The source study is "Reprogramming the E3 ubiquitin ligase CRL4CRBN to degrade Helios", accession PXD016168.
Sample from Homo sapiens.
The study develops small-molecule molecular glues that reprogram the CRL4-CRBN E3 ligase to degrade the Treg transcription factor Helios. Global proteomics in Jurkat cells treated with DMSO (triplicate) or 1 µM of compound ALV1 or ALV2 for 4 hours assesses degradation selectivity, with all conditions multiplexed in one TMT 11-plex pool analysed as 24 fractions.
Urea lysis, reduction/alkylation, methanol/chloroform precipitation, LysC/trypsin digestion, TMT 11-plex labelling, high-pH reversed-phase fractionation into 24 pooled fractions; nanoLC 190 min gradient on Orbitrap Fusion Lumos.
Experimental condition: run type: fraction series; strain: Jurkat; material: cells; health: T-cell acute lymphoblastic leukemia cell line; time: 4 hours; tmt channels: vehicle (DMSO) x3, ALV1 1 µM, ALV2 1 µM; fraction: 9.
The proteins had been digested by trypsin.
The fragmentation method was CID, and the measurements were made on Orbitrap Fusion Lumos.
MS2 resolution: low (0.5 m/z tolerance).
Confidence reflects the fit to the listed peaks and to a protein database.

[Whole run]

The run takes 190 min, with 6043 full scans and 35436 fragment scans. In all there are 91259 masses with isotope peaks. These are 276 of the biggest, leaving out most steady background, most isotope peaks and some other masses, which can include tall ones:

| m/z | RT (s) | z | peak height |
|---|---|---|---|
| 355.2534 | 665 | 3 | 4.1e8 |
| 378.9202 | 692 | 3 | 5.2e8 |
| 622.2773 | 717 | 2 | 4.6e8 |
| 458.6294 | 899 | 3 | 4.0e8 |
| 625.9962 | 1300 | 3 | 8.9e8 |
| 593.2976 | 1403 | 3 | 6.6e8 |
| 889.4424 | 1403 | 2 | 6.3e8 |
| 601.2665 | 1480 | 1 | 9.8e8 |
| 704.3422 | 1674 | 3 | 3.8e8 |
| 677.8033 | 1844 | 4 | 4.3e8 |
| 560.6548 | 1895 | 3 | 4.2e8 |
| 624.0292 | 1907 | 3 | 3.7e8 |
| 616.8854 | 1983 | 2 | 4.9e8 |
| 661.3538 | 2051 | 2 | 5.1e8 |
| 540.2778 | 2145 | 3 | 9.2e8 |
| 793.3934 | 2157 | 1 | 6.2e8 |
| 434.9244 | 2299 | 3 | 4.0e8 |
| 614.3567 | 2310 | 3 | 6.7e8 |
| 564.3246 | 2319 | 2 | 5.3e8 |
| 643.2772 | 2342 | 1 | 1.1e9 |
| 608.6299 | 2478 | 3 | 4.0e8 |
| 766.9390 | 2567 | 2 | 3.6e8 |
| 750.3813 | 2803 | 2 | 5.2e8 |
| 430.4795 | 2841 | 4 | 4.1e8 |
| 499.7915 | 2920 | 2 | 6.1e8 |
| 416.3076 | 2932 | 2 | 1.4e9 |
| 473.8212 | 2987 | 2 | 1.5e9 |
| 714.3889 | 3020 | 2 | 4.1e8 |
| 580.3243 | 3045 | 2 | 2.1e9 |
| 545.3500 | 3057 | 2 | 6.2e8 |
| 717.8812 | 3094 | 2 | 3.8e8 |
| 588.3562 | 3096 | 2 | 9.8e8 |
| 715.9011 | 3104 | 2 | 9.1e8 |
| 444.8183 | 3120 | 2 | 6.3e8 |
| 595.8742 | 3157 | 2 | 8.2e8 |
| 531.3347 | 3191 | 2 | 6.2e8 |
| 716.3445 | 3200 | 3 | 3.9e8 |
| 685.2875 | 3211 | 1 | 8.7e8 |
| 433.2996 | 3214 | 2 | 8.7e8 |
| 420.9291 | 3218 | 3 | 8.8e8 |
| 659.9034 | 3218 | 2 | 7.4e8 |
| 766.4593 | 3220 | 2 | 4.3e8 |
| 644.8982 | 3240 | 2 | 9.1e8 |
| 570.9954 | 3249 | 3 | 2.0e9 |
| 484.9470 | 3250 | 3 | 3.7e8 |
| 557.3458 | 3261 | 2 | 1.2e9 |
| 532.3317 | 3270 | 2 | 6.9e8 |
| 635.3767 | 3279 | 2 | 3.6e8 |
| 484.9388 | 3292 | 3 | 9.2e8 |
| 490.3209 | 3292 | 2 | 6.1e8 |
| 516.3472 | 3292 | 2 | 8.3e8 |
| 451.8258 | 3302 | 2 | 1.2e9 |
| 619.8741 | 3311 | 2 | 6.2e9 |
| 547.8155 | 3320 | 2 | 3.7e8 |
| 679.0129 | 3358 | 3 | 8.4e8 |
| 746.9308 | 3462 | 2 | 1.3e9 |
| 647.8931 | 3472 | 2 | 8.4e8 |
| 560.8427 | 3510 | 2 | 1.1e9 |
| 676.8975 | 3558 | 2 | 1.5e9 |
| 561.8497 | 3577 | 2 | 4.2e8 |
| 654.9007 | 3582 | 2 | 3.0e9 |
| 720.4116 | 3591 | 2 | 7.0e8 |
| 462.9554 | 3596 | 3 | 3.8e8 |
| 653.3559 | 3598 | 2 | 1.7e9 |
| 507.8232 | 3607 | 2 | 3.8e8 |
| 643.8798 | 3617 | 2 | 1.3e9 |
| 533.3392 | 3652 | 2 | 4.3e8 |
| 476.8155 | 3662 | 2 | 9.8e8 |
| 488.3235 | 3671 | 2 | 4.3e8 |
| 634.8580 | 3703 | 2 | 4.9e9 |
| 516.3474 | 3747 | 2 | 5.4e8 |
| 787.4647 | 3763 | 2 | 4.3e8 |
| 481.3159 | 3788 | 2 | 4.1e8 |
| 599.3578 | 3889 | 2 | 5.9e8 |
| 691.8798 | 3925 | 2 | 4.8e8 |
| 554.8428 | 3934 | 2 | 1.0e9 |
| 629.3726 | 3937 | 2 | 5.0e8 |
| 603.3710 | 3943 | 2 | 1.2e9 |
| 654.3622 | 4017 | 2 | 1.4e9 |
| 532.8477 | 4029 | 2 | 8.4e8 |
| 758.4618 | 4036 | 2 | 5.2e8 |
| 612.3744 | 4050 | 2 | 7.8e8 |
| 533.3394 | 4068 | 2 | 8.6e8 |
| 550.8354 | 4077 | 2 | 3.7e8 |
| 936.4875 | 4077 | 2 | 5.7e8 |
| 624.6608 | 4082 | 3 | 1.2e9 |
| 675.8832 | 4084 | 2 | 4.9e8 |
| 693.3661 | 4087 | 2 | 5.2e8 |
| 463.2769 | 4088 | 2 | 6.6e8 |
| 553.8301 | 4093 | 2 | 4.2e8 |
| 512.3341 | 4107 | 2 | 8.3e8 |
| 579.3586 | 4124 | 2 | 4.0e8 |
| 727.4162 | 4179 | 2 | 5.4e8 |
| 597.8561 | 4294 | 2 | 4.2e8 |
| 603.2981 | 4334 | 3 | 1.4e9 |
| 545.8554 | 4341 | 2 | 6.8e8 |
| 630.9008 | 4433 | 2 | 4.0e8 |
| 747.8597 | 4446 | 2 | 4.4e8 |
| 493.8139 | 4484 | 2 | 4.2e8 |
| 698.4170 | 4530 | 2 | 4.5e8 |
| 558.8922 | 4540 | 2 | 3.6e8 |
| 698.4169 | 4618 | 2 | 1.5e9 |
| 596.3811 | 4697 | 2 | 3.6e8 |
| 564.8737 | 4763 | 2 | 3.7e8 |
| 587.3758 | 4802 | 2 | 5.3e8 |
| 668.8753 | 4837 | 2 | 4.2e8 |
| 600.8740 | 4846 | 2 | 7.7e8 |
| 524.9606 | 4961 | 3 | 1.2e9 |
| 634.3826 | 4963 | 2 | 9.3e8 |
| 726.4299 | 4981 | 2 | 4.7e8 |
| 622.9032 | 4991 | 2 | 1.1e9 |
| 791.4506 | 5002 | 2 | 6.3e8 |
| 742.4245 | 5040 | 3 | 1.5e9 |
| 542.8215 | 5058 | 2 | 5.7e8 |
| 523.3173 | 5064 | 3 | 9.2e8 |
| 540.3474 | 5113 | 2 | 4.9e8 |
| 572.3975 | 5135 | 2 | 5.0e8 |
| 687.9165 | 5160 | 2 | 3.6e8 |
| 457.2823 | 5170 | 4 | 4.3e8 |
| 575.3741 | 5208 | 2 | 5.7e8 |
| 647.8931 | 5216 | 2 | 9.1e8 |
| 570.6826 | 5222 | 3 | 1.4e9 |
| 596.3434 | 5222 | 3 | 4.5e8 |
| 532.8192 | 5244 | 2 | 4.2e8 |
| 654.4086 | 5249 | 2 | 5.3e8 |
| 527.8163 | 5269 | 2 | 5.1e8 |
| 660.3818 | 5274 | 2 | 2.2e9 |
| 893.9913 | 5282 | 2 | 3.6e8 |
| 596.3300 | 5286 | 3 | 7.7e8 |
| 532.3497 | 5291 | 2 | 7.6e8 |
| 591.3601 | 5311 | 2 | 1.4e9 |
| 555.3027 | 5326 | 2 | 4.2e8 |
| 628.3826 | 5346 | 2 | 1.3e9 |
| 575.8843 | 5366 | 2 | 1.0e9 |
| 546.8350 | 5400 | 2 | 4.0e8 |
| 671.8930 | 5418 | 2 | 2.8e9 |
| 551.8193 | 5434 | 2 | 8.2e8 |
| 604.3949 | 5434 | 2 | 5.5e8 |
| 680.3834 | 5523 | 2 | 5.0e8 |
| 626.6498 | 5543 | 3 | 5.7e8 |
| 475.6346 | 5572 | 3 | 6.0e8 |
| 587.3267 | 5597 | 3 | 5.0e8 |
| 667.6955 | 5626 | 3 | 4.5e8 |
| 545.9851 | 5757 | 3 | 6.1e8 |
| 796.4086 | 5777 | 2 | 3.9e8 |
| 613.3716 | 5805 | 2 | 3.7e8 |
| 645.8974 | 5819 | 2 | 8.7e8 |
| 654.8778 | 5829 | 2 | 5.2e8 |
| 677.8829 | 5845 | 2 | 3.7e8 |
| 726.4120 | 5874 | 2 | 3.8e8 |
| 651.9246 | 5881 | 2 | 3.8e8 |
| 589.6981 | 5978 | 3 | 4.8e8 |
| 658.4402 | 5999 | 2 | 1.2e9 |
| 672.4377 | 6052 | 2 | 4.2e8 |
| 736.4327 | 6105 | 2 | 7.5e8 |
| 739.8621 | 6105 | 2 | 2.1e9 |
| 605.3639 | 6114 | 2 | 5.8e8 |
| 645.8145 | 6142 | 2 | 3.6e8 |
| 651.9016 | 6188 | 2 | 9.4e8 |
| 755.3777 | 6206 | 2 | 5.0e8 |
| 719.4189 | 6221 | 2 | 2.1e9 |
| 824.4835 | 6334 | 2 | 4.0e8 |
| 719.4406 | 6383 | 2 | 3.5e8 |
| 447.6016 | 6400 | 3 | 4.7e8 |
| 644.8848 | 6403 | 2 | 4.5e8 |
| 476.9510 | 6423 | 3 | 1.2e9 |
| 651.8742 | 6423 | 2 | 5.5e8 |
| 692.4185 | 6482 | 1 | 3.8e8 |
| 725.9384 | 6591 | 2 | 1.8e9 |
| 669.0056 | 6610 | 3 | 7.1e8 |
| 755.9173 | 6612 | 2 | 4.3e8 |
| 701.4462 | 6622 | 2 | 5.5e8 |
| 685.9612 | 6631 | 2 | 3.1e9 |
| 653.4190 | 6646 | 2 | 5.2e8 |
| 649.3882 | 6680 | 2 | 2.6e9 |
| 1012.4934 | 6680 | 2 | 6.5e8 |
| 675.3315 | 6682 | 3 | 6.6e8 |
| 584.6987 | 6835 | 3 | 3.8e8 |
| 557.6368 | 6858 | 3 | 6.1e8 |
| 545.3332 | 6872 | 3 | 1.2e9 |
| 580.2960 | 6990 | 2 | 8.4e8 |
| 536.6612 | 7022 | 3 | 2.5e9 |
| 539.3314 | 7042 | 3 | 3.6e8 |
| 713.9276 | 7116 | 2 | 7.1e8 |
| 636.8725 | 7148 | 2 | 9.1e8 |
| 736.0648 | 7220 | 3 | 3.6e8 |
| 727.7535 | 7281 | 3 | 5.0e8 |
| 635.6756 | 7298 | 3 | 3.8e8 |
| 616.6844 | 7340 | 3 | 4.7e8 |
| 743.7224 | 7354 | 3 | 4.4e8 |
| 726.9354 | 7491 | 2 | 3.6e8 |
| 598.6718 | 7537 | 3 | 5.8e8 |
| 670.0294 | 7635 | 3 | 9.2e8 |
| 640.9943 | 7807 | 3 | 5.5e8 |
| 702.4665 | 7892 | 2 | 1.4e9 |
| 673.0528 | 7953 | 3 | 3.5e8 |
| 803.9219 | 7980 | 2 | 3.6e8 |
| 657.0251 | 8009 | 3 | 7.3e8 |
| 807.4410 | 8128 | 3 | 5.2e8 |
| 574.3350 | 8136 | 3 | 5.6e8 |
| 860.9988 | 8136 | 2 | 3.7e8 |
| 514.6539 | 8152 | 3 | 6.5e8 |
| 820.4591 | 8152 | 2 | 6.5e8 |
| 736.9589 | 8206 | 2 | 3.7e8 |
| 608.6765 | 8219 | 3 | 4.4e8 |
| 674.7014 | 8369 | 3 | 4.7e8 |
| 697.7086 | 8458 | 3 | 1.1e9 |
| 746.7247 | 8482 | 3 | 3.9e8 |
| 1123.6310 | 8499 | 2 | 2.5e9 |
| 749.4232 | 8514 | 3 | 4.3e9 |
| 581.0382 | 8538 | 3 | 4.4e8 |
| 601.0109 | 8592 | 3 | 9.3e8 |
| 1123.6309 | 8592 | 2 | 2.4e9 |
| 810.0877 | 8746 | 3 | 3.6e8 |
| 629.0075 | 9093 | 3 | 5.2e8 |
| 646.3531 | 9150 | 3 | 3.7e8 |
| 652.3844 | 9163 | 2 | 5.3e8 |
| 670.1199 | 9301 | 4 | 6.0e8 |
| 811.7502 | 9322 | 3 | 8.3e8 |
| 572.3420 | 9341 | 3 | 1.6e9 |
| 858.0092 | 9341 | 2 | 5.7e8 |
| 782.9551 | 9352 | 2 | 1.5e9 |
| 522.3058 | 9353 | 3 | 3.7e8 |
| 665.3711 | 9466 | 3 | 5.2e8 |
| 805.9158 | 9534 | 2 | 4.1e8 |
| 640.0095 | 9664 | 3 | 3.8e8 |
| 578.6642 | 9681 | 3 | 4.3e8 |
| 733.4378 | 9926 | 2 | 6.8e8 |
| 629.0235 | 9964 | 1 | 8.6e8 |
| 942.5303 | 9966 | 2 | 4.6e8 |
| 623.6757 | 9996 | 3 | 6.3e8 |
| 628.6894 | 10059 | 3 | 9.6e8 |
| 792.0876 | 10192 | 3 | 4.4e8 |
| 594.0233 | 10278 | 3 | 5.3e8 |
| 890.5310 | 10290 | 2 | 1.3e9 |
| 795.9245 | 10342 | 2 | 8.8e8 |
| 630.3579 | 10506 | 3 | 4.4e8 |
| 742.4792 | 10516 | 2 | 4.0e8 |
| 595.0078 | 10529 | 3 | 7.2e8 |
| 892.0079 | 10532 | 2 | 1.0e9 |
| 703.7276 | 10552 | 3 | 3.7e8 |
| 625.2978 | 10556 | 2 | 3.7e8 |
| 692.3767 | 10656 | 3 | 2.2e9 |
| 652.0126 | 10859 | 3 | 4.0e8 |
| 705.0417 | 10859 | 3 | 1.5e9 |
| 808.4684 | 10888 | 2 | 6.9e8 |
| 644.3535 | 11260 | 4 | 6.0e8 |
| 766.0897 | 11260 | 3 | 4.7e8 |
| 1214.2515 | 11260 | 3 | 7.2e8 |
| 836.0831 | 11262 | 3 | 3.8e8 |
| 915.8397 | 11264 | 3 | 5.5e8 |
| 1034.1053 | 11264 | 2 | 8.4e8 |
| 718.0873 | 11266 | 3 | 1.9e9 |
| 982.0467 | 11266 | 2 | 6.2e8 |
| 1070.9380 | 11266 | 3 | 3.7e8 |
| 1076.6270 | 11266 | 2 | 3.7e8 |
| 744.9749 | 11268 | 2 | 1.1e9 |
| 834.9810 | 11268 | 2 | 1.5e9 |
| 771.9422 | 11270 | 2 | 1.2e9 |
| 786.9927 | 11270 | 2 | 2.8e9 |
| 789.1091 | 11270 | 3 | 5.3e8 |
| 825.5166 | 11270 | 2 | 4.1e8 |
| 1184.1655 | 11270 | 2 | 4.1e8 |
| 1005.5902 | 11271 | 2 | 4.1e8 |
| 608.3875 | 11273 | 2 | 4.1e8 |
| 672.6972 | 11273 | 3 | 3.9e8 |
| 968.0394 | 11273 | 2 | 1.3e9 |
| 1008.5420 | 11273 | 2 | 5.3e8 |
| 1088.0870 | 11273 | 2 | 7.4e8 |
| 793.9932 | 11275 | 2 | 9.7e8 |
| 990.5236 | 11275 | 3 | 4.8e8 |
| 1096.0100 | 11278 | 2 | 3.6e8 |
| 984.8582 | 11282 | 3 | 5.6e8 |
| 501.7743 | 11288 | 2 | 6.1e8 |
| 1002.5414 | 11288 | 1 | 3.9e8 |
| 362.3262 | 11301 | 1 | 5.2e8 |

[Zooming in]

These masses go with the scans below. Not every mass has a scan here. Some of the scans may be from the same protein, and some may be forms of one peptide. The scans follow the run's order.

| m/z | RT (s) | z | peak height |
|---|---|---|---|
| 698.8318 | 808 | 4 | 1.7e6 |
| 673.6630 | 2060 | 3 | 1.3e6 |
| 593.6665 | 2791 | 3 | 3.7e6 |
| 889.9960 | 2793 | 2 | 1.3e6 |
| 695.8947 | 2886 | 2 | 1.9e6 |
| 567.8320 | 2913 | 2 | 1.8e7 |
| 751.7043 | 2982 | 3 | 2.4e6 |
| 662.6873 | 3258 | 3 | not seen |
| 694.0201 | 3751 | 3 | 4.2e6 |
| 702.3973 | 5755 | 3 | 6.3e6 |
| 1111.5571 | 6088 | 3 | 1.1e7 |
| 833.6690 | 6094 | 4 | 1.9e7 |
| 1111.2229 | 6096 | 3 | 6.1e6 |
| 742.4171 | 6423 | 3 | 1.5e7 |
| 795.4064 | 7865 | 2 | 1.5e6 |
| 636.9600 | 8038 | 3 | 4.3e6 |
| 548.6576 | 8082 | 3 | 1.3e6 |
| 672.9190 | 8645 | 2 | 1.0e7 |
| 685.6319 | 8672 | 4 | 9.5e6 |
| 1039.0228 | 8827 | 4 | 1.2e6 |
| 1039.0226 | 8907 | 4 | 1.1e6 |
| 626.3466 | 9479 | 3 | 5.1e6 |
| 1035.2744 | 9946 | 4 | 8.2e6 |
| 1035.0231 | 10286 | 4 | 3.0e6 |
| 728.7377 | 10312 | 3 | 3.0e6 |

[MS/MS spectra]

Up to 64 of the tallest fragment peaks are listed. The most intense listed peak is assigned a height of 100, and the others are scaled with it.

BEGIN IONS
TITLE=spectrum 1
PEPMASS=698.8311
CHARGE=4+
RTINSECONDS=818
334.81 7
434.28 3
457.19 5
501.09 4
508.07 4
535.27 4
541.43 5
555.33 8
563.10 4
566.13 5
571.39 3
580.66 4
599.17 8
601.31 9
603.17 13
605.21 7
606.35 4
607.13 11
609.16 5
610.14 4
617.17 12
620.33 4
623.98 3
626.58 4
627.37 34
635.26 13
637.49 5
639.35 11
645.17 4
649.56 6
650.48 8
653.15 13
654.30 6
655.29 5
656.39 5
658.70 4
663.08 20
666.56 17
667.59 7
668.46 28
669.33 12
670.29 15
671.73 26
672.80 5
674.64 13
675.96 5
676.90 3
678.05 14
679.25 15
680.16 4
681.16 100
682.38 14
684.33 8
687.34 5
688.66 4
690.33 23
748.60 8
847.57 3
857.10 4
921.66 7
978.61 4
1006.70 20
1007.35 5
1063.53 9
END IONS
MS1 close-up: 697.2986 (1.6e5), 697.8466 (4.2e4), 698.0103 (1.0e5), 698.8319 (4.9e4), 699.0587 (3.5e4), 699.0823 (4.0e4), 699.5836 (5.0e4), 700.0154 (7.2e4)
Peptide candidates: {"(tmt)-VANEESEHNQGASEENGLPHTSAR": 0.99}
Peak identities: 668.46 = y6; 1006.70 = b17++; 674.64 = y19+++; 669.33 = y6 13C; 684.33 = b10++; 748.60 = b12++; 571.39 = y5; 434.28 = y4

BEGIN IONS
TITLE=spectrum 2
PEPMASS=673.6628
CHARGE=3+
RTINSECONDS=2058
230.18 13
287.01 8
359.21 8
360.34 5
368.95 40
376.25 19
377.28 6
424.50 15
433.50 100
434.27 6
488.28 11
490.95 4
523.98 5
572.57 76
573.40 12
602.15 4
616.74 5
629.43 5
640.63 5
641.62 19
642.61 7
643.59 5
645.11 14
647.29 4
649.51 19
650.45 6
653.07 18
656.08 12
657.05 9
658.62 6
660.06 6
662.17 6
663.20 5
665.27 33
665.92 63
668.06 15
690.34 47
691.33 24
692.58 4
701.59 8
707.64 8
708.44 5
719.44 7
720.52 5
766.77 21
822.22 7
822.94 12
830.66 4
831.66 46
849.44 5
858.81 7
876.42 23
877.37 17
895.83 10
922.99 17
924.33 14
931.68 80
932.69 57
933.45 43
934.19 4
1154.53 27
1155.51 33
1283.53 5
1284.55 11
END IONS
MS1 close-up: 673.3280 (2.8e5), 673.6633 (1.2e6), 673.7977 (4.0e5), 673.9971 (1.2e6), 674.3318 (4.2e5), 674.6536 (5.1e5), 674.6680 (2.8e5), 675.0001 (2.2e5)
Peptide candidates: {"(tmt)-EESDGEYDEFGRK(tmt)": 0.99}
Peak identities: 433.50 = y5++; 572.57 = y7++; 690.34 = b4; 368.95 = y4++; 665.27 = y9++; 1154.53 = b8; 691.33 = b4 13C; 876.42 = b6; 766.77 = y11++; 376.25 = y1; 877.37 = b6 13C; 668.06 = p-H2O+++; 488.28 = b2; 359.21 = b1; 377.28 = y1 13C; 1283.53 = b9; 490.95 = y6++

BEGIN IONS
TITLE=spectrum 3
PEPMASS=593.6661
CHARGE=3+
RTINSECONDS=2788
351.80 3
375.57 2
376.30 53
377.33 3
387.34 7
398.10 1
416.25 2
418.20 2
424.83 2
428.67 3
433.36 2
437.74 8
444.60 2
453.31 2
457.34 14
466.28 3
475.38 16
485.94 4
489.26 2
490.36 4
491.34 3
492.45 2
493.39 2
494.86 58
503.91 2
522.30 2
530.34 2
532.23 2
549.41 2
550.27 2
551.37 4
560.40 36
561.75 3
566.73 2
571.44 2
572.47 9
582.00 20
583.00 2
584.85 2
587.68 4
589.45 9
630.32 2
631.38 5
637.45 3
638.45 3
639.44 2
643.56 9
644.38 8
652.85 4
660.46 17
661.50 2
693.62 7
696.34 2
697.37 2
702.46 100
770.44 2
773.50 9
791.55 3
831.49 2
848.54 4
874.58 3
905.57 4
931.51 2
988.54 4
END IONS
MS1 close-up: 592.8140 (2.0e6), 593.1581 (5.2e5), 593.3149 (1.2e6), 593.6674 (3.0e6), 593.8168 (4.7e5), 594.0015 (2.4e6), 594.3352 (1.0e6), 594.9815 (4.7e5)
Peptide candidates: {"(tmt)-SATAAAATGGMANVK(tmt)": 0.99}
Peak identities: 702.46 = b6 or b14++; 494.86 = b10++; 376.30 = y1; 560.40 = b4 or b11++; 660.46 = y4; 475.38 = y2; 457.34 = y2-H2O or b9-H2O++; 572.47 = y3-NH3; 589.45 = y3; 773.50 = b7; 631.38 = b5; 652.85 = b13++; 848.54 = y6; 988.54 = b10; 905.57 = y7; 466.28 = b9++; 874.58 = b8; 377.33 = y1 13C; 791.55 = y5; 571.44 = y3-H2O; 453.31 = y7++; 503.91 = y8++; 831.49 = y6-NH3; 931.51 = b9; 661.50 = y4 13C

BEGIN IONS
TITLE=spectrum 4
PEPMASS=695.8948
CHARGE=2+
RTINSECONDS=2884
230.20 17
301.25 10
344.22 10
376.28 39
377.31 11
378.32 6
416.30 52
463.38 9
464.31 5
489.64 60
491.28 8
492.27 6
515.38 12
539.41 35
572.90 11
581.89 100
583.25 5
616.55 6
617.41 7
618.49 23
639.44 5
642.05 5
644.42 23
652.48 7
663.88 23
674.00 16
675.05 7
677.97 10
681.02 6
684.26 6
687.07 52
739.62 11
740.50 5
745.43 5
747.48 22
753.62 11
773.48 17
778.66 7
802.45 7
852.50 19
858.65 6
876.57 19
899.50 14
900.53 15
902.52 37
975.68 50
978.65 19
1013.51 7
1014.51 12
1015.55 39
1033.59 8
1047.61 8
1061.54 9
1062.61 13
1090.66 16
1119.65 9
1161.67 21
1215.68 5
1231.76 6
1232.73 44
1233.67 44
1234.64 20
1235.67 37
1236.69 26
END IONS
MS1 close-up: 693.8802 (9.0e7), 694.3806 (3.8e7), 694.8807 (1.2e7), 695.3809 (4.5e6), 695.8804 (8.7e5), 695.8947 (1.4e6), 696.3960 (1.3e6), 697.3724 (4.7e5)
Peptide candidates: {"(tmt)-ADVEEEIK(tmt)": 0.99}
Peak identities: 489.64 = y2; 687.07 = p-H2O++; 416.30 = b2; 975.68 = y6; 376.28 = y1; 1015.55 = b7; 902.52 = b6; 618.49 = y3; 644.42 = b4; 747.48 = y4; 876.57 = y5; 773.48 = b5; 1090.66 = y7; 515.38 = b3; 377.31 = y1 13C; 301.25 = b1; 858.65 = y5-H2O; 745.43 = a5

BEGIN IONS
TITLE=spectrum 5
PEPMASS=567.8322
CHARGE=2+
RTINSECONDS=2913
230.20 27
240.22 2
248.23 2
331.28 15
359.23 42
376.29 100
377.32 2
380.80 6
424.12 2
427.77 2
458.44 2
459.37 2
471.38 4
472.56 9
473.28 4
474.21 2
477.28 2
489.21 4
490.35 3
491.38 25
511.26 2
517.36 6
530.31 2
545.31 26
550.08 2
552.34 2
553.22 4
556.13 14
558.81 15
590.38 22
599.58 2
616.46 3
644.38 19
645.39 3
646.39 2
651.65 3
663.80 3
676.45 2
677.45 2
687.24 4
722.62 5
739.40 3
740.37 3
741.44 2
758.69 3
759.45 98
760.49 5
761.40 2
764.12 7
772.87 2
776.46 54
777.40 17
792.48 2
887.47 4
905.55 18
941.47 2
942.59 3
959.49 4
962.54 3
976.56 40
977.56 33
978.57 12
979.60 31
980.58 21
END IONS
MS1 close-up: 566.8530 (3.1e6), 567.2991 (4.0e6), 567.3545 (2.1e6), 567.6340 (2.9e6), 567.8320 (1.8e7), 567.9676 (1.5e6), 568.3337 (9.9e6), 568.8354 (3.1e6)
Peptide candidates: {"(ac)-SQLSSTLK(tmt)": 0.65}
Peak identities: 376.29 = y1; 759.45 = b7; 359.23 = y1-NH3; 230.20 = a2; 545.31 = b5; 590.38 = y3; 558.81 = p-H2O++; 760.49 = b7 13C; 471.38 = y2-H2O; 677.45 = y4; 377.32 = y1 13C

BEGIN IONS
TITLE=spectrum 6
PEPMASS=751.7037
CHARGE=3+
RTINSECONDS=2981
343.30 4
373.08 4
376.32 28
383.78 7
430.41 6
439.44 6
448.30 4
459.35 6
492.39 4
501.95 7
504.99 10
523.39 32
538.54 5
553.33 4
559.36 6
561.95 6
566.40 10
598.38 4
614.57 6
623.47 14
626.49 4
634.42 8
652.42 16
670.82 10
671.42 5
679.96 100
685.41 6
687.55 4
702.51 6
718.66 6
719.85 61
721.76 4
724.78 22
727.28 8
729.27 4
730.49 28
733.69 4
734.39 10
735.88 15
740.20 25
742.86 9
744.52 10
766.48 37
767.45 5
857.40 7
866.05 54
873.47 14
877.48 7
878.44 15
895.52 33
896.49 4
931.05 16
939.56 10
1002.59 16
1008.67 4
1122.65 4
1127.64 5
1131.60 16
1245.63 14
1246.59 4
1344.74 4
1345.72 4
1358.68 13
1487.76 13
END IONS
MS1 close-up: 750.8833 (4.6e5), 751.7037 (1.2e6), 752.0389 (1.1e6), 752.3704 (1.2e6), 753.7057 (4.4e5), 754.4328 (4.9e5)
Peptide candidates: {"(tmt)-LSEGQEEENLENEM(ox)K(tmt)": 0.99}
Peak identities: 679.96 = b10++; 866.05 = b13++; 766.48 = y4; 895.52 = y5; 523.39 = y2; 376.32 = y1; 652.42 = y3; 1002.59 = b7; 1131.60 = b8; 878.44 = y5-NH3; 1245.63 = b9; 623.47 = b9++; 873.47 = b6; 1358.68 = b10; 1487.76 = b11; 744.52 = b5; 939.56 = b14++; 670.82 = b10-H2O++; 504.99 = y6++; 566.40 = b8++; 634.42 = y3-H2O; 501.95 = b7++; 383.78 = y4++; 877.48 = y5-H2O; 430.41 = b2; 561.95 = y7++; 559.36 = b3; 767.45 = y4 13C; 448.30 = y5++; 896.49 = y5 13C; 598.38 = b4-H2O; 1008.67 = y6; 1246.59 = b9 13C; 343.30 = b1; 1122.65 = y7; 626.49 = y8++

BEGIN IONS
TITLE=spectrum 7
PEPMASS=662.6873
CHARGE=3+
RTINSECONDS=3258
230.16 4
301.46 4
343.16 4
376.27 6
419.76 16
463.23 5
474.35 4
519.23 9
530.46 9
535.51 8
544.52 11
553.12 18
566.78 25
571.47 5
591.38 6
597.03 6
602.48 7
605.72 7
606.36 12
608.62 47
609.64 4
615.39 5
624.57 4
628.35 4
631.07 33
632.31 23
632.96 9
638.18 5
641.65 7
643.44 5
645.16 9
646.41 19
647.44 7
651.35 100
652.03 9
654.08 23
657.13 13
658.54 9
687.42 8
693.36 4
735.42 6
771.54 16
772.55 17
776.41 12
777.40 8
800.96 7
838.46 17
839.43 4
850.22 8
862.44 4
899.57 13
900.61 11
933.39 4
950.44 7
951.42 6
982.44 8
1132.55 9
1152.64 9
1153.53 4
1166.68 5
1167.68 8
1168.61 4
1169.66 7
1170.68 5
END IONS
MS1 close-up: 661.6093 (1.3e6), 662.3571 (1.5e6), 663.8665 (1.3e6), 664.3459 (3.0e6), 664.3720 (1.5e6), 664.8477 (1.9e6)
Peptide candidates: {"(tmt)-QSSEDSSHQISALVLR": 0.85}
Peak identities: 608.62 = b9++; 771.54 = y7 or y14++; 657.13 = p-H2O+++; 899.57 = y8; 776.41 = b5; 544.52 = b8++; 519.23 = y9++; 658.54 = y6; 850.22 = b14++; 950.44 = b7; 643.44 = b4-H2O; 571.47 = y5; 933.39 = b7-NH3

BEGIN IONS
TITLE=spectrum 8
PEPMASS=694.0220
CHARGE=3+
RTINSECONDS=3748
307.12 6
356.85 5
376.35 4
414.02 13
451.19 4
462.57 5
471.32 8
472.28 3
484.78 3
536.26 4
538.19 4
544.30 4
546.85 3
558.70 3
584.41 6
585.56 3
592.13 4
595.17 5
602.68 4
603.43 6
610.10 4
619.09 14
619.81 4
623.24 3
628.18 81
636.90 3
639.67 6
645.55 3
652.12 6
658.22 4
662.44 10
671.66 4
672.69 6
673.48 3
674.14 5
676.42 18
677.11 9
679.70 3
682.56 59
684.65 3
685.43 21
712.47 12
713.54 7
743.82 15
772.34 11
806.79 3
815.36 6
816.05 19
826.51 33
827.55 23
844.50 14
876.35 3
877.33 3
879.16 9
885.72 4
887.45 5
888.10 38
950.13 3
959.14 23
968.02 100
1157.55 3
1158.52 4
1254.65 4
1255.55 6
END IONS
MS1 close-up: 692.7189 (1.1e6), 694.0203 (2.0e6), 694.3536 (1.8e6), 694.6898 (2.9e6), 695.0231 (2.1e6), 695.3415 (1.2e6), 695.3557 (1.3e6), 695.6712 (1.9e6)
Peptide candidates: {"(tmt)-LQLQNPPAIHGSGSGSC(cam)Q": 0.99}
Peak identities: 628.18 = y13++; 826.51 = b5; 827.55 = b5 13C; 743.82 = b12++; 414.02 = b5++; 712.47 = b4; 772.34 = b13++; 662.44 = b10-H2O++; 471.32 = b2; 713.54 = b4 13C; 307.12 = y2; 815.36 = b14++; 584.41 = b3; 887.45 = b16++; 595.17 = y6; 451.19 = y4; 1254.65 = y13; 538.19 = y5; 876.35 = y9; 1157.55 = y12; 472.28 = b2 13C

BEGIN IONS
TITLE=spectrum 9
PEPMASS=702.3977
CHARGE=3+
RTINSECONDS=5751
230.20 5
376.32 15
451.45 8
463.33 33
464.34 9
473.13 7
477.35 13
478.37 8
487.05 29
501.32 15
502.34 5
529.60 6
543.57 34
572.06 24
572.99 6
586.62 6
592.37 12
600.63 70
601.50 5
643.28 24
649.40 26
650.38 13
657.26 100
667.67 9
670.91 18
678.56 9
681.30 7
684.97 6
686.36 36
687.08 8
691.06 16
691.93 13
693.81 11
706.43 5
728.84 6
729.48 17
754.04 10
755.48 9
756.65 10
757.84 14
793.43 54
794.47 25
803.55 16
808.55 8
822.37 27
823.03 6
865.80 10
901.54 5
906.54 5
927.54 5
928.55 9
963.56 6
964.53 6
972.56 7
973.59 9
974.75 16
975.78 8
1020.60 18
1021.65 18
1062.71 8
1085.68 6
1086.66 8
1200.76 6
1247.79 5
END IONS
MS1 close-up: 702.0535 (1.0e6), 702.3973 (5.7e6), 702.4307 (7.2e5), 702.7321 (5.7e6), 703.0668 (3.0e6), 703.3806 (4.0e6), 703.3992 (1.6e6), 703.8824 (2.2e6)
Peptide candidates: {"(tmt)-RDVPGFAIGGLSGGESK(tmt)": 0.99}
Peak identities: 657.26 = b11++; 600.63 = b10++; 793.43 = y6; 543.57 = b8++; 463.33 = y2; 487.05 = b7++; 822.37 = b15++; 649.40 = y4; 794.47 = y6 13C; 572.06 = b9++; 1020.60 = y9; 501.32 = b2; 376.32 = y1; 757.84 = b14++; 650.38 = y4 13C; 592.37 = y3; 865.80 = b16++; 464.34 = y2 13C; 451.45 = b6++; 972.56 = b7; 1085.68 = b8; 963.56 = y8; 728.84 = b13++; 901.54 = b6; 502.34 = b2 13C; 906.54 = y7; 706.43 = y5

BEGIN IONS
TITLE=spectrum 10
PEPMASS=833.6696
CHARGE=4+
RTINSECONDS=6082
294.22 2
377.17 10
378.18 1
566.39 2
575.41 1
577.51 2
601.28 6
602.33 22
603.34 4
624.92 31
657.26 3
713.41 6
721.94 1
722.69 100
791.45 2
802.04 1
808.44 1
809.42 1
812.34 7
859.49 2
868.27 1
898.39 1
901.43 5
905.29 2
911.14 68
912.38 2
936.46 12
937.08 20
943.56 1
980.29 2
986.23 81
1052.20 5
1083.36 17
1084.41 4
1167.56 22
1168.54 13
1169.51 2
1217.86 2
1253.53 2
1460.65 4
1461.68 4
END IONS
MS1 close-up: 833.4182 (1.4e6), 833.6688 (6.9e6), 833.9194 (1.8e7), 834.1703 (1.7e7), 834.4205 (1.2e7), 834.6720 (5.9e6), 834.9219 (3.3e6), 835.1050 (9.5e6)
Peptide candidates: {"(tmt)-TPAQLAGHMQTHLGGAAPPVPGDAPQPQPTC(cam)": 0.90}
Peak identities: 722.69 = b20+++; 986.23 = b28+++; 911.14 = b26+++; 624.92 = b17+++; 602.33 = y5; 1167.56 = y11; 1083.36 = b20++; 1168.54 = y11 13C; 936.46 = b17++; 377.17 = y3; 812.34 = b23+++; 713.41 = y6-NH3; 601.28 = b16+++; 901.43 = b16++; 603.34 = y5 13C; 1460.65 = y14; 1461.68 = y14 13C; 657.26 = b18+++; 378.18 = y3 13C

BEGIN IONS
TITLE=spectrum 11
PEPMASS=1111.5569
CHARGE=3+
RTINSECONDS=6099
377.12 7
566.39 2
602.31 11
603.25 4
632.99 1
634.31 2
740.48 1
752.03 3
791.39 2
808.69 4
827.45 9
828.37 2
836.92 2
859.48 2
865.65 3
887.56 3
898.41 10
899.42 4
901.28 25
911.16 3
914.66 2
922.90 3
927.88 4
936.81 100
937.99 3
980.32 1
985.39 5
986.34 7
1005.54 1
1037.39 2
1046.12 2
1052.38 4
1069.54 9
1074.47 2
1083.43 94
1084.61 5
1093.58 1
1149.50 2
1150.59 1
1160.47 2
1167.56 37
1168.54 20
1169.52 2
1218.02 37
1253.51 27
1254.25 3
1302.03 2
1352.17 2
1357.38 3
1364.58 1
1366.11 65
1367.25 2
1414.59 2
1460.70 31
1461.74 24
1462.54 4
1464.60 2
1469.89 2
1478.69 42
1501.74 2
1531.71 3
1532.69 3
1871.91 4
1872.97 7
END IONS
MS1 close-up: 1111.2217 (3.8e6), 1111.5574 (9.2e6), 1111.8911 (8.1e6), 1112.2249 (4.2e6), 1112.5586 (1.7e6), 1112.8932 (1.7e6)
Peptide candidates: {"(tmt)-TPAQLAGHMQTHLGGAAPPVPGDAPQPQPTC(cam) selected as M+1": 0.60, "(tmt)-TPAQLAGHMQ(deam)THLGGAAPPVPGDAPQPQPTC(cam)": 0.40}
Either deamidation, or the instrument picked a heavier isotope.
Peak identities (first sequence): 936.81 = b17++; 1083.43 = b20++; 1366.11 = b26++; 1478.69 = b28++; 1218.02 = b23++; 1167.56 = y11; 1460.70 = y14; 1253.51 = b24++; 901.28 = b16++; 1461.74 = y14 13C; 1168.54 = y11 13C; 602.31 = y5; 898.41 = y8; 827.45 = y7; 377.12 = y3; 1871.91 = b17; 808.69 = b13++; 1052.38 = y10-H2O; 603.25 = y5 13C; 899.42 = y8 13C; 752.03 = b12++; 865.65 = b15++; 1531.71 = y15; 828.37 = y7 13C; 740.48 = b5

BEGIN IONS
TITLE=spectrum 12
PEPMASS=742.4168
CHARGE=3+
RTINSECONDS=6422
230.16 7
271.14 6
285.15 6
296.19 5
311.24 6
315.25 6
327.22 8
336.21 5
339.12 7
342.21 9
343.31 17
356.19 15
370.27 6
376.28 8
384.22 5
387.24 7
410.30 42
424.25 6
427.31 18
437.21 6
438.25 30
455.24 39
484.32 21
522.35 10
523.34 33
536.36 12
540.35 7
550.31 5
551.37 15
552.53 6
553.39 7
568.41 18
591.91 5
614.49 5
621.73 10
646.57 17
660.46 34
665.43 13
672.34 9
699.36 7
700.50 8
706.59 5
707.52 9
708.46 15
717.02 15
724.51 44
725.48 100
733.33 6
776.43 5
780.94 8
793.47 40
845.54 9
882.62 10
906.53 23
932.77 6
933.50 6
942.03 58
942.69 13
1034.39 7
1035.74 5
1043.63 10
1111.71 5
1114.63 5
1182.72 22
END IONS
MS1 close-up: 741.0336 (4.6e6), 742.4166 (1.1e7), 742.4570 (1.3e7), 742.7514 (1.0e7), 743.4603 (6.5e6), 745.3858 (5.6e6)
Peptide candidates: {"(tmt)-IPISLETQAHIQEC(cam)K(tmt)": 0.99}
Peak identities: 942.03 = y14++; 793.47 = y4; 660.46 = b10++; 906.53 = y5; 1182.72 = b9; 343.31 = b1; 717.02 = b11++; 665.43 = y3; 536.36 = y2; 522.35 = y6++; 1043.63 = y6; 882.62 = b6; 621.73 = y8++; 672.34 = y9++; 845.54 = b13++; 376.28 = y1; 780.94 = b12++; 553.39 = b3; 315.25 = a1; 1114.63 = y7; 776.43 = y4-NH3; 1111.71 = b8; 591.91 = b9++

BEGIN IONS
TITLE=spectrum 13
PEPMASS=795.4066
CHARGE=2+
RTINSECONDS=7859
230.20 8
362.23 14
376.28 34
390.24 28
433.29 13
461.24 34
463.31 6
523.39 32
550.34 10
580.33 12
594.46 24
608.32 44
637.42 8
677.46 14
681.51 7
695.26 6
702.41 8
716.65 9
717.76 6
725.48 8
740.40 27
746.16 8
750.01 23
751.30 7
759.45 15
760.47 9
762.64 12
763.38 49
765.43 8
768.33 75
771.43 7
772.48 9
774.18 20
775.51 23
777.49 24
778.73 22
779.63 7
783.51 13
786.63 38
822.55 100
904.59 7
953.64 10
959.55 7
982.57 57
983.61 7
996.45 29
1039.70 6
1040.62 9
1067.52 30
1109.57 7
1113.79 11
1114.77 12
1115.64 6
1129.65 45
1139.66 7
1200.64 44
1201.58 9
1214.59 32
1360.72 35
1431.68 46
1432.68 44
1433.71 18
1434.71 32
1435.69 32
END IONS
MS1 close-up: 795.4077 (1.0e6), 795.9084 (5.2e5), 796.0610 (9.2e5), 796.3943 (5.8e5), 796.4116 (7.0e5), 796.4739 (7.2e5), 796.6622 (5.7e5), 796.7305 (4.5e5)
Peptide candidates: {"(tmt)-C(cam)AFC(cam)PMAFK(tmt)": 0.99}
Peak identities: 822.55 = y5; 768.33 = b4; 982.57 = y6; 1129.65 = y7; 1200.64 = y8; 608.32 = b3; 786.63 = p-H2O++; 461.24 = b2; 376.28 = y1; 523.39 = y2; 1214.59 = b8; 1067.52 = b7; 996.45 = b6; 390.24 = b1; 740.40 = a4; 594.46 = y3; 362.23 = a1; 433.29 = a2; 580.33 = a3; 1201.58 = y8 13C; 725.48 = y4; 983.61 = y6 13C

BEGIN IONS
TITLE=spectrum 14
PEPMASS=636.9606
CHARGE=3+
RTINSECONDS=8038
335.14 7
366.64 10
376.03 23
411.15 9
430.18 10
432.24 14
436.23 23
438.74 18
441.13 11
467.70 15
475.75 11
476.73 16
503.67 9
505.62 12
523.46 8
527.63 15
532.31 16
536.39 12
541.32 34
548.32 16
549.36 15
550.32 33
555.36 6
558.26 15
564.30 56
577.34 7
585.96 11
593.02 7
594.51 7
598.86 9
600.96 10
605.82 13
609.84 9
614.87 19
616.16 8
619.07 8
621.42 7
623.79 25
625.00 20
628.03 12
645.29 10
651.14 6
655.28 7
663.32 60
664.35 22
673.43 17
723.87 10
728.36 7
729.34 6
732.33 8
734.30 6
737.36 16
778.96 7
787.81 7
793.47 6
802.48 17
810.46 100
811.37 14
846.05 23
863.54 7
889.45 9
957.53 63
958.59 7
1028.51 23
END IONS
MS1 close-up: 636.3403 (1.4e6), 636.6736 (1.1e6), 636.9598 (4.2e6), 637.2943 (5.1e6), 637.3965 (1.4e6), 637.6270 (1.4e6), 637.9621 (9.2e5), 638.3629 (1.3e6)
Peptide candidates: unidentified

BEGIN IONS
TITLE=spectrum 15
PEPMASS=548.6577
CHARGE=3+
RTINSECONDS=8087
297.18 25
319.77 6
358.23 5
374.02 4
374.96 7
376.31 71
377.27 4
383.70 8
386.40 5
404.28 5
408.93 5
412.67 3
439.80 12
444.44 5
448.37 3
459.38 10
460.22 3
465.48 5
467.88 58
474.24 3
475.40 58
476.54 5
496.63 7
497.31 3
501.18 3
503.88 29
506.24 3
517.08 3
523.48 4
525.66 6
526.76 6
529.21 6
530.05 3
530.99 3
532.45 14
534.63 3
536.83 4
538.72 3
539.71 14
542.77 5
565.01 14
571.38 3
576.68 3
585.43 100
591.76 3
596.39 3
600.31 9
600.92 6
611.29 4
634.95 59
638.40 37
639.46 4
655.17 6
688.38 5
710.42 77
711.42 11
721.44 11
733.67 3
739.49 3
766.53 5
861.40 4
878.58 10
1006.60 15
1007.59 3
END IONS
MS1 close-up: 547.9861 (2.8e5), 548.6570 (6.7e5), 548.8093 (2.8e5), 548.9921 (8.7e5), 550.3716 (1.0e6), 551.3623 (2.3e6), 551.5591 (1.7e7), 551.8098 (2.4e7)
Peptide candidates: {"(tmt)-AFYVPAQYVK(tmt)": 0.99}
Peak identities: 585.43 = b8++; 710.42 = b4; 376.31 = y1; 634.95 = b9++; 467.88 = y6++; 475.40 = y2; 638.40 = y3; 503.88 = b7++; 1006.60 = b7; 439.80 = b6++; 711.42 = b4 13C; 878.58 = b6; 476.54 = y2 13C; 404.28 = b5++; 766.53 = y4; 639.46 = y3 13C; 611.29 = b3; 377.27 = y1 13C; 448.37 = b2; 1007.59 = b7 13C

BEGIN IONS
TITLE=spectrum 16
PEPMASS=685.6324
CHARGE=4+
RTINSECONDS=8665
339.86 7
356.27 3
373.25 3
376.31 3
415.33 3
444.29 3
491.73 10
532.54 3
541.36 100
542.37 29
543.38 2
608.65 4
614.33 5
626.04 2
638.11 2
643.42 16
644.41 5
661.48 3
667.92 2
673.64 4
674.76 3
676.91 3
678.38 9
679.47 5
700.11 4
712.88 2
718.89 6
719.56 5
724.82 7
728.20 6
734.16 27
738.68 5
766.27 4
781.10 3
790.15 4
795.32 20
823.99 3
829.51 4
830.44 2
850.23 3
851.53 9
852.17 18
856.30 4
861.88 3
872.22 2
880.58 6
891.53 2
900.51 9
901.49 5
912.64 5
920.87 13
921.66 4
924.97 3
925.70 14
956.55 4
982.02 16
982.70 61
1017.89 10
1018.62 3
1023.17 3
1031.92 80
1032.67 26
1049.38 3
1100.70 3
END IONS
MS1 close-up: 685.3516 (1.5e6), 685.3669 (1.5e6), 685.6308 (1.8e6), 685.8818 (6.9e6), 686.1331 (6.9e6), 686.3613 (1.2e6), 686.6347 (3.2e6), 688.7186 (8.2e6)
Peptide candidates: {"(tmt)-GNLEWAPPRPQIIFNVHPAPTR": 0.99}
Peak identities: 541.36 = y5; 1031.92 = b16++; 542.37 = y5 13C; 734.16 = b17+++; 795.32 = b12++; 643.42 = b4; 982.02 = b15++; 920.87 = y16++; 678.38 = y6; 900.51 = b6; 851.53 = b13++; 679.47 = y6 13C; 644.41 = b4 13C; 901.49 = b6 13C; 829.51 = b5; 444.29 = y4; 891.53 = y8; 872.22 = y15++; 830.44 = b5 13C

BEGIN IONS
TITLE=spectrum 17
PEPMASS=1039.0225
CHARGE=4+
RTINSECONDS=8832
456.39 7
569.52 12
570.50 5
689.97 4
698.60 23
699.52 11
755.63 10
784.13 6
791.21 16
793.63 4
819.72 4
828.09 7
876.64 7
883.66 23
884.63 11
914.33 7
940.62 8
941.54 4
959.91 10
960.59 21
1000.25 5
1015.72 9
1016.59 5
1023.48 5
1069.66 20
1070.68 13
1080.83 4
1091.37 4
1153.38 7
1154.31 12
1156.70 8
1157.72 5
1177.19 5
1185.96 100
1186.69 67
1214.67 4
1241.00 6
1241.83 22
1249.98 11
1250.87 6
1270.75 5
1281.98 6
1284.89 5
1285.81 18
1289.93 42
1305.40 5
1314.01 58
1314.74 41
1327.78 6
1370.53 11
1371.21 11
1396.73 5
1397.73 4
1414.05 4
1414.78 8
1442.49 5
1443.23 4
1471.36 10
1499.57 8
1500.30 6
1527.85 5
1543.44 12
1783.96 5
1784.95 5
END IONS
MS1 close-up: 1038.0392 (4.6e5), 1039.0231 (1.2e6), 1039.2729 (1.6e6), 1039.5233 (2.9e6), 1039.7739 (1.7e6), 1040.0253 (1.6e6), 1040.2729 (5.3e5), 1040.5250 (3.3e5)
Peptide candidates: {"(tmt)-LLLEGQGESGGGSLGAQPLLQPSHYGQSGISM(ox)SHMDLR": 0.50, "(tmt)-LLLEGQGESGGGSLGAQPLLQPSHYGQSGISMSHM(ox)DLR": 0.50}
The doubt is over which residue is modified.
Peak identities (first sequence): 1185.96 = y21++; 1314.01 = y24++; 883.66 = b6; 698.60 = b4; 1069.66 = b8; 791.21 = y21+++; 1070.68 = b8 13C; 569.52 = b3; 1249.98 = y22++; 699.52 = b4 13C; 1370.53 = y25++; 884.63 = b6 13C; 755.63 = b5; 959.91 = y17++; 1414.78 = b13; 940.62 = b7; 1156.70 = b9; 1499.57 = y29++; 456.39 = b2; 1327.78 = b12; 1442.49 = y27++; 1396.73 = b13-H2O; 1527.85 = b14; 570.50 = b3 13C; 1270.75 = b11; 941.54 = b7 13C; 1414.05 = y26++; 1080.83 = y19++

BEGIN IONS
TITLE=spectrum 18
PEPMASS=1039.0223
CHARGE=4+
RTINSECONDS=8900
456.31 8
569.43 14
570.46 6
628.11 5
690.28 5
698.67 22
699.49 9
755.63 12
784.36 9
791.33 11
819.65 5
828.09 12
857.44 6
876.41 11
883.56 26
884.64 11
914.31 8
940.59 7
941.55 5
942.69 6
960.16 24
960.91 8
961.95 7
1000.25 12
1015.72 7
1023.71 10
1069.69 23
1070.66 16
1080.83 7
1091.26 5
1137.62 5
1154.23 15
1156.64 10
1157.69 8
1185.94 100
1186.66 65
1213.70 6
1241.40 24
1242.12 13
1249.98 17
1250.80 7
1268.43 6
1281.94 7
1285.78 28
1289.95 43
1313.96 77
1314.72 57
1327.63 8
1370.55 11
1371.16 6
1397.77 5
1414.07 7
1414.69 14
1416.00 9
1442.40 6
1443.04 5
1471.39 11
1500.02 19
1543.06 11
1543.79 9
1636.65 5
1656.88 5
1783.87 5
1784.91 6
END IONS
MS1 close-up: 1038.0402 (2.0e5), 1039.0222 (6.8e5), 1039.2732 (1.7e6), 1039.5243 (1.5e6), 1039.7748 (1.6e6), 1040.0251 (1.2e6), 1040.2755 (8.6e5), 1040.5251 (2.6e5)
Peptide candidates: {"(tmt)-LLLEGQGESGGGSLGAQPLLQPSHYGQSGISM(ox)SHMDLR": 0.50, "(tmt)-LLLEGQGESGGGSLGAQPLLQPSHYGQSGISMSHM(ox)DLR": 0.50}
The doubt is over which residue is modified.
Peak identities (first sequence): 1185.94 = y21++; 1313.96 = y24++; 883.56 = b6; 960.16 = y17++; 1069.69 = b8; 698.67 = b4; 1249.98 = y22++; 1070.66 = b8 13C; 1414.69 = b13; 569.43 = b3; 755.63 = b5; 1000.25 = y29+++; 884.64 = b6 13C; 876.41 = y24+++; 1370.55 = y25++; 1543.06 = y30++; 1156.64 = b9; 699.49 = b4 13C; 456.31 = b2; 1327.63 = b12; 940.59 = b7; 1414.07 = y26++; 1080.83 = y19++; 1442.40 = y27++; 1213.70 = b10; 570.46 = b3 13C; 857.44 = y23+++; 1397.77 = b13-NH3; 1091.26 = y32+++; 941.55 = b7 13C

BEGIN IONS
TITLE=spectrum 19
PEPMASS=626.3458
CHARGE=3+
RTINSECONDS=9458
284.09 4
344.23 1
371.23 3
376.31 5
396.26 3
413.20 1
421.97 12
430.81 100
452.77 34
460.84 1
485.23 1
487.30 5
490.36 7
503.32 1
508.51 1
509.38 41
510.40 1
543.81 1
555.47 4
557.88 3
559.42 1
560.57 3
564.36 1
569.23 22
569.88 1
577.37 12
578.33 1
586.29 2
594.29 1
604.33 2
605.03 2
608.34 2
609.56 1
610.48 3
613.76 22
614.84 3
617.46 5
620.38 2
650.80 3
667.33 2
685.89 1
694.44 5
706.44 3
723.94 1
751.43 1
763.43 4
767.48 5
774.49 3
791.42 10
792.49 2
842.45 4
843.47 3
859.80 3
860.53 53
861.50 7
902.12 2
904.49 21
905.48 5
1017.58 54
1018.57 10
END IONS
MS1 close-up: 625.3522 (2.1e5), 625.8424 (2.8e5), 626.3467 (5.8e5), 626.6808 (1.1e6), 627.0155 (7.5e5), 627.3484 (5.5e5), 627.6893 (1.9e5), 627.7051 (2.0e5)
Peptide candidates: {"(tmt)-GPMFELLPGESNK(tmt)": 0.99}
Peak identities: 430.81 = y6++; 1017.58 = b7; 860.53 = y6; 509.38 = b7++; 452.77 = b6++; 904.49 = b6; 577.37 = y3; 421.97 = y6-H2O++; 1018.57 = b7 13C; 791.42 = b5; 861.50 = y6 13C; 490.36 = y2; 694.44 = b11++; 376.31 = y1; 905.48 = b6 13C; 842.45 = y6-H2O; 763.43 = y5; 706.44 = y4; 650.80 = b10++; 557.88 = b8++; 608.34 = y9++; 792.49 = b5 13C; 578.33 = y3 13C

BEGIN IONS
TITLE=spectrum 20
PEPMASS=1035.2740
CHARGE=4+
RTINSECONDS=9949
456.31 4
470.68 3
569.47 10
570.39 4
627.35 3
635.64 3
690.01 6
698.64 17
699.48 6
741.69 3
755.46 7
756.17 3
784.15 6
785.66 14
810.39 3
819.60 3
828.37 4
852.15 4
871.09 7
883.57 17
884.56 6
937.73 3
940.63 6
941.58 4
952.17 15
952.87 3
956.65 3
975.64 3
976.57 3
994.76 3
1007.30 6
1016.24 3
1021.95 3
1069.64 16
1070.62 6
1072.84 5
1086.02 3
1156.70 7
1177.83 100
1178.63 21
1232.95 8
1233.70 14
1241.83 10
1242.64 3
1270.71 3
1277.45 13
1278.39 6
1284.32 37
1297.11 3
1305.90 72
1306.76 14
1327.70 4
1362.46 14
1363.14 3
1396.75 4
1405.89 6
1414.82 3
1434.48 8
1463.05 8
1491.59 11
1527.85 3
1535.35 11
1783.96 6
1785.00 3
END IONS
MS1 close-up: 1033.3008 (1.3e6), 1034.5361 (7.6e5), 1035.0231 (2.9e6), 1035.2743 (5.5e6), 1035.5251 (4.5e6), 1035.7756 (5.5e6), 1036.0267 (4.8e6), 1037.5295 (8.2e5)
Peptide candidates: {"(tmt)-LLLEGQGESGGGSLGAQPLLQPSHYGQSGISMSHMDLR selected as M+1": 0.85}
Peak identities: 1177.83 = y21++; 1305.90 = y24++; 1284.32 = b36+++; 698.64 = b4; 883.57 = b6; 1069.64 = b8; 952.17 = y17++; 1362.46 = y25++; 1233.70 = y11; 785.66 = y21+++; 1277.45 = y23++; 1491.59 = y29++; 1241.83 = y22++; 569.47 = b3; 1463.05 = y28++; 1434.48 = y27++; 1156.70 = b9; 755.46 = b5; 699.48 = b4 13C; 1070.62 = b8 13C; 1405.89 = y26++; 884.56 = b6 13C; 1783.96 = b17; 940.63 = b7; 456.31 = b2; 1327.70 = b12; 570.39 = b3 13C; 941.58 = b7 13C; 1414.82 = b13; 1527.85 = b14; 976.57 = y8; 1270.71 = b11

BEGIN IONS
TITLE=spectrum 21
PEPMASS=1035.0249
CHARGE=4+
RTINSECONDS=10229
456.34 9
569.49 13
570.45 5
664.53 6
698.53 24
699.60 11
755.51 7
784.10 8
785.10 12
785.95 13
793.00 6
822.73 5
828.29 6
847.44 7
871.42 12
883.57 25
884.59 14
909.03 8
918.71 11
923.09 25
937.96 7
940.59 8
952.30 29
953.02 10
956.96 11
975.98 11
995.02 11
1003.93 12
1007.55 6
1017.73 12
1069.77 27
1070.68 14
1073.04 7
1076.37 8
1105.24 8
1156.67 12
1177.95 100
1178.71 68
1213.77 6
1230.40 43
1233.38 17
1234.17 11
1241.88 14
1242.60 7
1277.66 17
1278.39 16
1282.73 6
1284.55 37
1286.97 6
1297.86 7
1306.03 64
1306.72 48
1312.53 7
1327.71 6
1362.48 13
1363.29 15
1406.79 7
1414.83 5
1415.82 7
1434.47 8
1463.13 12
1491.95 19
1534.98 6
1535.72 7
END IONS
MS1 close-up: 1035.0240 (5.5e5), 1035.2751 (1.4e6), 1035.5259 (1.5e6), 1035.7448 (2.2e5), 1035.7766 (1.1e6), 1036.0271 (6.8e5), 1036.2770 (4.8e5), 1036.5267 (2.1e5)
Peptide candidates: {"(tmt)-LLLEGQGESGGGSLGAQPLLQPSHYGQSGISMSHMDLR": 0.99}
Peak identities: 1177.95 = y21++; 1306.03 = y24++; 1069.77 = b8; 883.57 = b6; 698.53 = b4; 1241.88 = y22++; 884.59 = b6 13C; 1070.68 = b8 13C; 1362.48 = y25++; 569.49 = b3; 1463.13 = y28++; 871.42 = y7-H2O; 1156.67 = b9; 699.60 = b4 13C; 456.34 = b2; 940.59 = b7; 1434.47 = y27++; 755.51 = b5; 1327.71 = b12; 1213.77 = b10; 1534.98 = y30++; 793.00 = b15++; 1414.83 = b13; 570.45 = b3 13C

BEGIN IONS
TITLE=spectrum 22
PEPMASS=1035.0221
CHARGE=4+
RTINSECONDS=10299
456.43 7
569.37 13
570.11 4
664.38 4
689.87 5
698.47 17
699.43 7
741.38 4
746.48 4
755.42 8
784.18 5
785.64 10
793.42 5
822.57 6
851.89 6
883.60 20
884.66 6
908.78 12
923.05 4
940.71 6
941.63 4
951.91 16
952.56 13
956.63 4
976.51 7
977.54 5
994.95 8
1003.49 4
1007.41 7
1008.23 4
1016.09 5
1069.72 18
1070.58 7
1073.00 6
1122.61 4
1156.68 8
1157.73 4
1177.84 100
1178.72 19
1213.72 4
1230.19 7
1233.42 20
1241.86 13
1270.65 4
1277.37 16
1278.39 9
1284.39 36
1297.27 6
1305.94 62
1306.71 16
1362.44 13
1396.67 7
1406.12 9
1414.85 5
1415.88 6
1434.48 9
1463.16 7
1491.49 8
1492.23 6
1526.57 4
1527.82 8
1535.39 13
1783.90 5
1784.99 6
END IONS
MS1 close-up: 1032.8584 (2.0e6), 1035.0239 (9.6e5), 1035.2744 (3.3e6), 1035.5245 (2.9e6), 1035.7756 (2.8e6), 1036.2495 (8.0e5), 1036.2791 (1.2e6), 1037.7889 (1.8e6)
The same precursor as scan 21. Shared peaks include that scan's b9, b10, b13, y21++, y22++, y24++, y25++ and y27++.
Peptide candidates: {"(tmt)-LLLEGQGESGGGSLGAQPLLQPSHYGQSGISMSHMDLR": 0.99}
Peak identities: 1177.84 = y21++; 1305.94 = y24++; 1284.39 = b36+++; 1233.42 = y11; 883.60 = b6; 1069.72 = b8; 698.47 = b4; 1277.37 = y23++; 951.91 = y17++; 569.37 = b3; 1362.44 = y25++; 1241.86 = y22++; 908.78 = y25+++; 785.64 = y21+++; 1434.48 = y27++; 1406.12 = y26++; 1491.49 = y29++; 755.42 = b5; 1527.82 = b14; 1156.68 = b9; 699.43 = b4 13C; 1070.58 = b8 13C; 976.51 = y8; 456.43 = b2; 940.71 = b7; 1784.99 = y35++; 884.66 = b6 13C; 1016.09 = y18++; 1414.85 = b13; 1783.90 = b17; 977.54 = y8 13C; 741.38 = y6-NH3; 941.63 = b7 13C; 956.63 = y27+++; 1270.65 = b11; 1213.72 = b10

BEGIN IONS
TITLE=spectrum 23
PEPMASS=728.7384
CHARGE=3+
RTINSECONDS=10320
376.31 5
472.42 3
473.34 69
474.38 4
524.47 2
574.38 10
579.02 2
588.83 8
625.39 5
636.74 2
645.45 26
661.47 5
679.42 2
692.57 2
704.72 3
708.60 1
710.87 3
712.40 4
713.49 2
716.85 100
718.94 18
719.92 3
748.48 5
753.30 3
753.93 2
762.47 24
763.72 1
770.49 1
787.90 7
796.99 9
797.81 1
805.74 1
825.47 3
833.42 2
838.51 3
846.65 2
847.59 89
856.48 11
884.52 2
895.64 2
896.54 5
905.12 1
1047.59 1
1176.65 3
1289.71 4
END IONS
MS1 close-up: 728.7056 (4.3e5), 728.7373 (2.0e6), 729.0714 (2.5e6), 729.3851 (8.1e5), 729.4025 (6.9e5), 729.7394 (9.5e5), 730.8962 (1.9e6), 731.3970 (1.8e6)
Peptide candidates: {"(tmt)-QLDIANYELFSSTPK(tmt)": 0.99}
Peak identities: 847.59 = b13-H2O++; 473.34 = y2; 645.45 = b9++; 762.47 = b11++; 718.94 = b10++; 856.48 = b13++; 574.38 = y3; 796.99 = b12-H2O++; 588.83 = b8++; 748.48 = y5; 376.31 = y1; 661.47 = y4; 1289.71 = b9; 474.38 = y2 13C; 1176.65 = b8; 895.64 = y6; 884.52 = b6; 770.49 = b5; 1047.59 = b7

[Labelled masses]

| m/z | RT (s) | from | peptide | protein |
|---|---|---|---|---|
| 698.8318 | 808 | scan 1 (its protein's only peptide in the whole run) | (tmt)-VANEESEHNQGASEENGLPHTSAR | TRPC4AP (rests on one peptide) |
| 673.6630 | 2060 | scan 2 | (tmt)-EESDGEYDEFGRK(tmt) | ZRANB2 |
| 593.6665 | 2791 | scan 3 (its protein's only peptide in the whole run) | (tmt)-SATAAAATGGMANVK(tmt) | XPA (rests on one peptide) |
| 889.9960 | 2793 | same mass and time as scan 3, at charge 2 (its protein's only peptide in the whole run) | (tmt)-SATAAAATGGMANVK(tmt) | XPA (rests on one peptide) |
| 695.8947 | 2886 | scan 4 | (tmt)-ADVEEEIK(tmt) | RABEP1 |
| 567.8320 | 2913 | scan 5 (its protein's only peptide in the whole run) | (ac)-SQLSSTLK(tmt) (uncertain) | USP2, if the peptide is right (rests on one peptide) |
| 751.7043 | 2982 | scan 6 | (tmt)-LSEGQEEENLENEM(ox)K(tmt) | RABEP1 |
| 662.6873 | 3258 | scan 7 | (tmt)-QSSEDSSHQISALVLR | RABEP1 |
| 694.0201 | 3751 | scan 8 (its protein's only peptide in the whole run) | (tmt)-LQLQNPPAIHGSGSGSC(cam)Q | DSN1 (rests on one peptide) |
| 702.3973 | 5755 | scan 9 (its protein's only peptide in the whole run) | (tmt)-RDVPGFAIGGLSGGESK(tmt) | QTRT1 (rests on one peptide) |
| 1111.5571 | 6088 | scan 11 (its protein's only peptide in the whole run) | (tmt)-TPAQLAGHMQTHLGGAAPPVPGDAPQPQPTC(cam) selected as M+1 (uncertain) | MAZ (rests on one peptide) |
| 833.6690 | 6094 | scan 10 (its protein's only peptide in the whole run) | (tmt)-TPAQLAGHMQTHLGGAAPPVPGDAPQPQPTC(cam) | MAZ (rests on one peptide) |
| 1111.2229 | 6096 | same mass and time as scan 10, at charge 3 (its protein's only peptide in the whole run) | (tmt)-TPAQLAGHMQTHLGGAAPPVPGDAPQPQPTC(cam) | MAZ (rests on one peptide) |
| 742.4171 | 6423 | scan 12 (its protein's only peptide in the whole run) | (tmt)-IPISLETQAHIQEC(cam)K(tmt) | MCOLN1 (rests on one peptide) |
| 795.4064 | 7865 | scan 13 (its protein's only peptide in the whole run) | (tmt)-C(cam)AFC(cam)PMAFK(tmt) | ZNF592 (rests on one peptide) |
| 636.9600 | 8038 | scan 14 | unknown | - |
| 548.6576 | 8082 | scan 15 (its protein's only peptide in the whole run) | (tmt)-AFYVPAQYVK(tmt) | ARHGAP12 (rests on one peptide) |
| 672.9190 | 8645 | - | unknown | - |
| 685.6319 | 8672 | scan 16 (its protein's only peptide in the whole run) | (tmt)-GNLEWAPPRPQIIFNVHPAPTR | RUBCN (rests on one peptide) |
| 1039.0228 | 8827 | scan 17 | (tmt)-LLLEGQGESGGGSLGAQPLLQPSHYGQSGISM(ox)SHMDLR (site uncertain) | STAT6 |
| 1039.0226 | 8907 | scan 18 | (tmt)-LLLEGQGESGGGSLGAQPLLQPSHYGQSGISM(ox)SHMDLR (site uncertain) | STAT6 |
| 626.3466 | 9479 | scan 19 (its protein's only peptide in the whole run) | (tmt)-GPMFELLPGESNK(tmt) | SRGN (rests on one peptide) |
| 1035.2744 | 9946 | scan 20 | (tmt)-LLLEGQGESGGGSLGAQPLLQPSHYGQSGISMSHMDLR selected as M+1 | STAT6 |
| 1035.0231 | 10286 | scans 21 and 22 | (tmt)-LLLEGQGESGGGSLGAQPLLQPSHYGQSGISMSHMDLR | STAT6 |
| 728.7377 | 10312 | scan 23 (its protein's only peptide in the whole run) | (tmt)-QLDIANYELFSSTPK(tmt) | SUCO (rests on one peptide) |

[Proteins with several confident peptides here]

- Scans 4, 6 and 7: 3 peptides of Rab GTPase-binding effector protein 1 (RABEP1, Q15276). These scans cover residues 161-175, 338-345 and 587-602 of its 862 residues.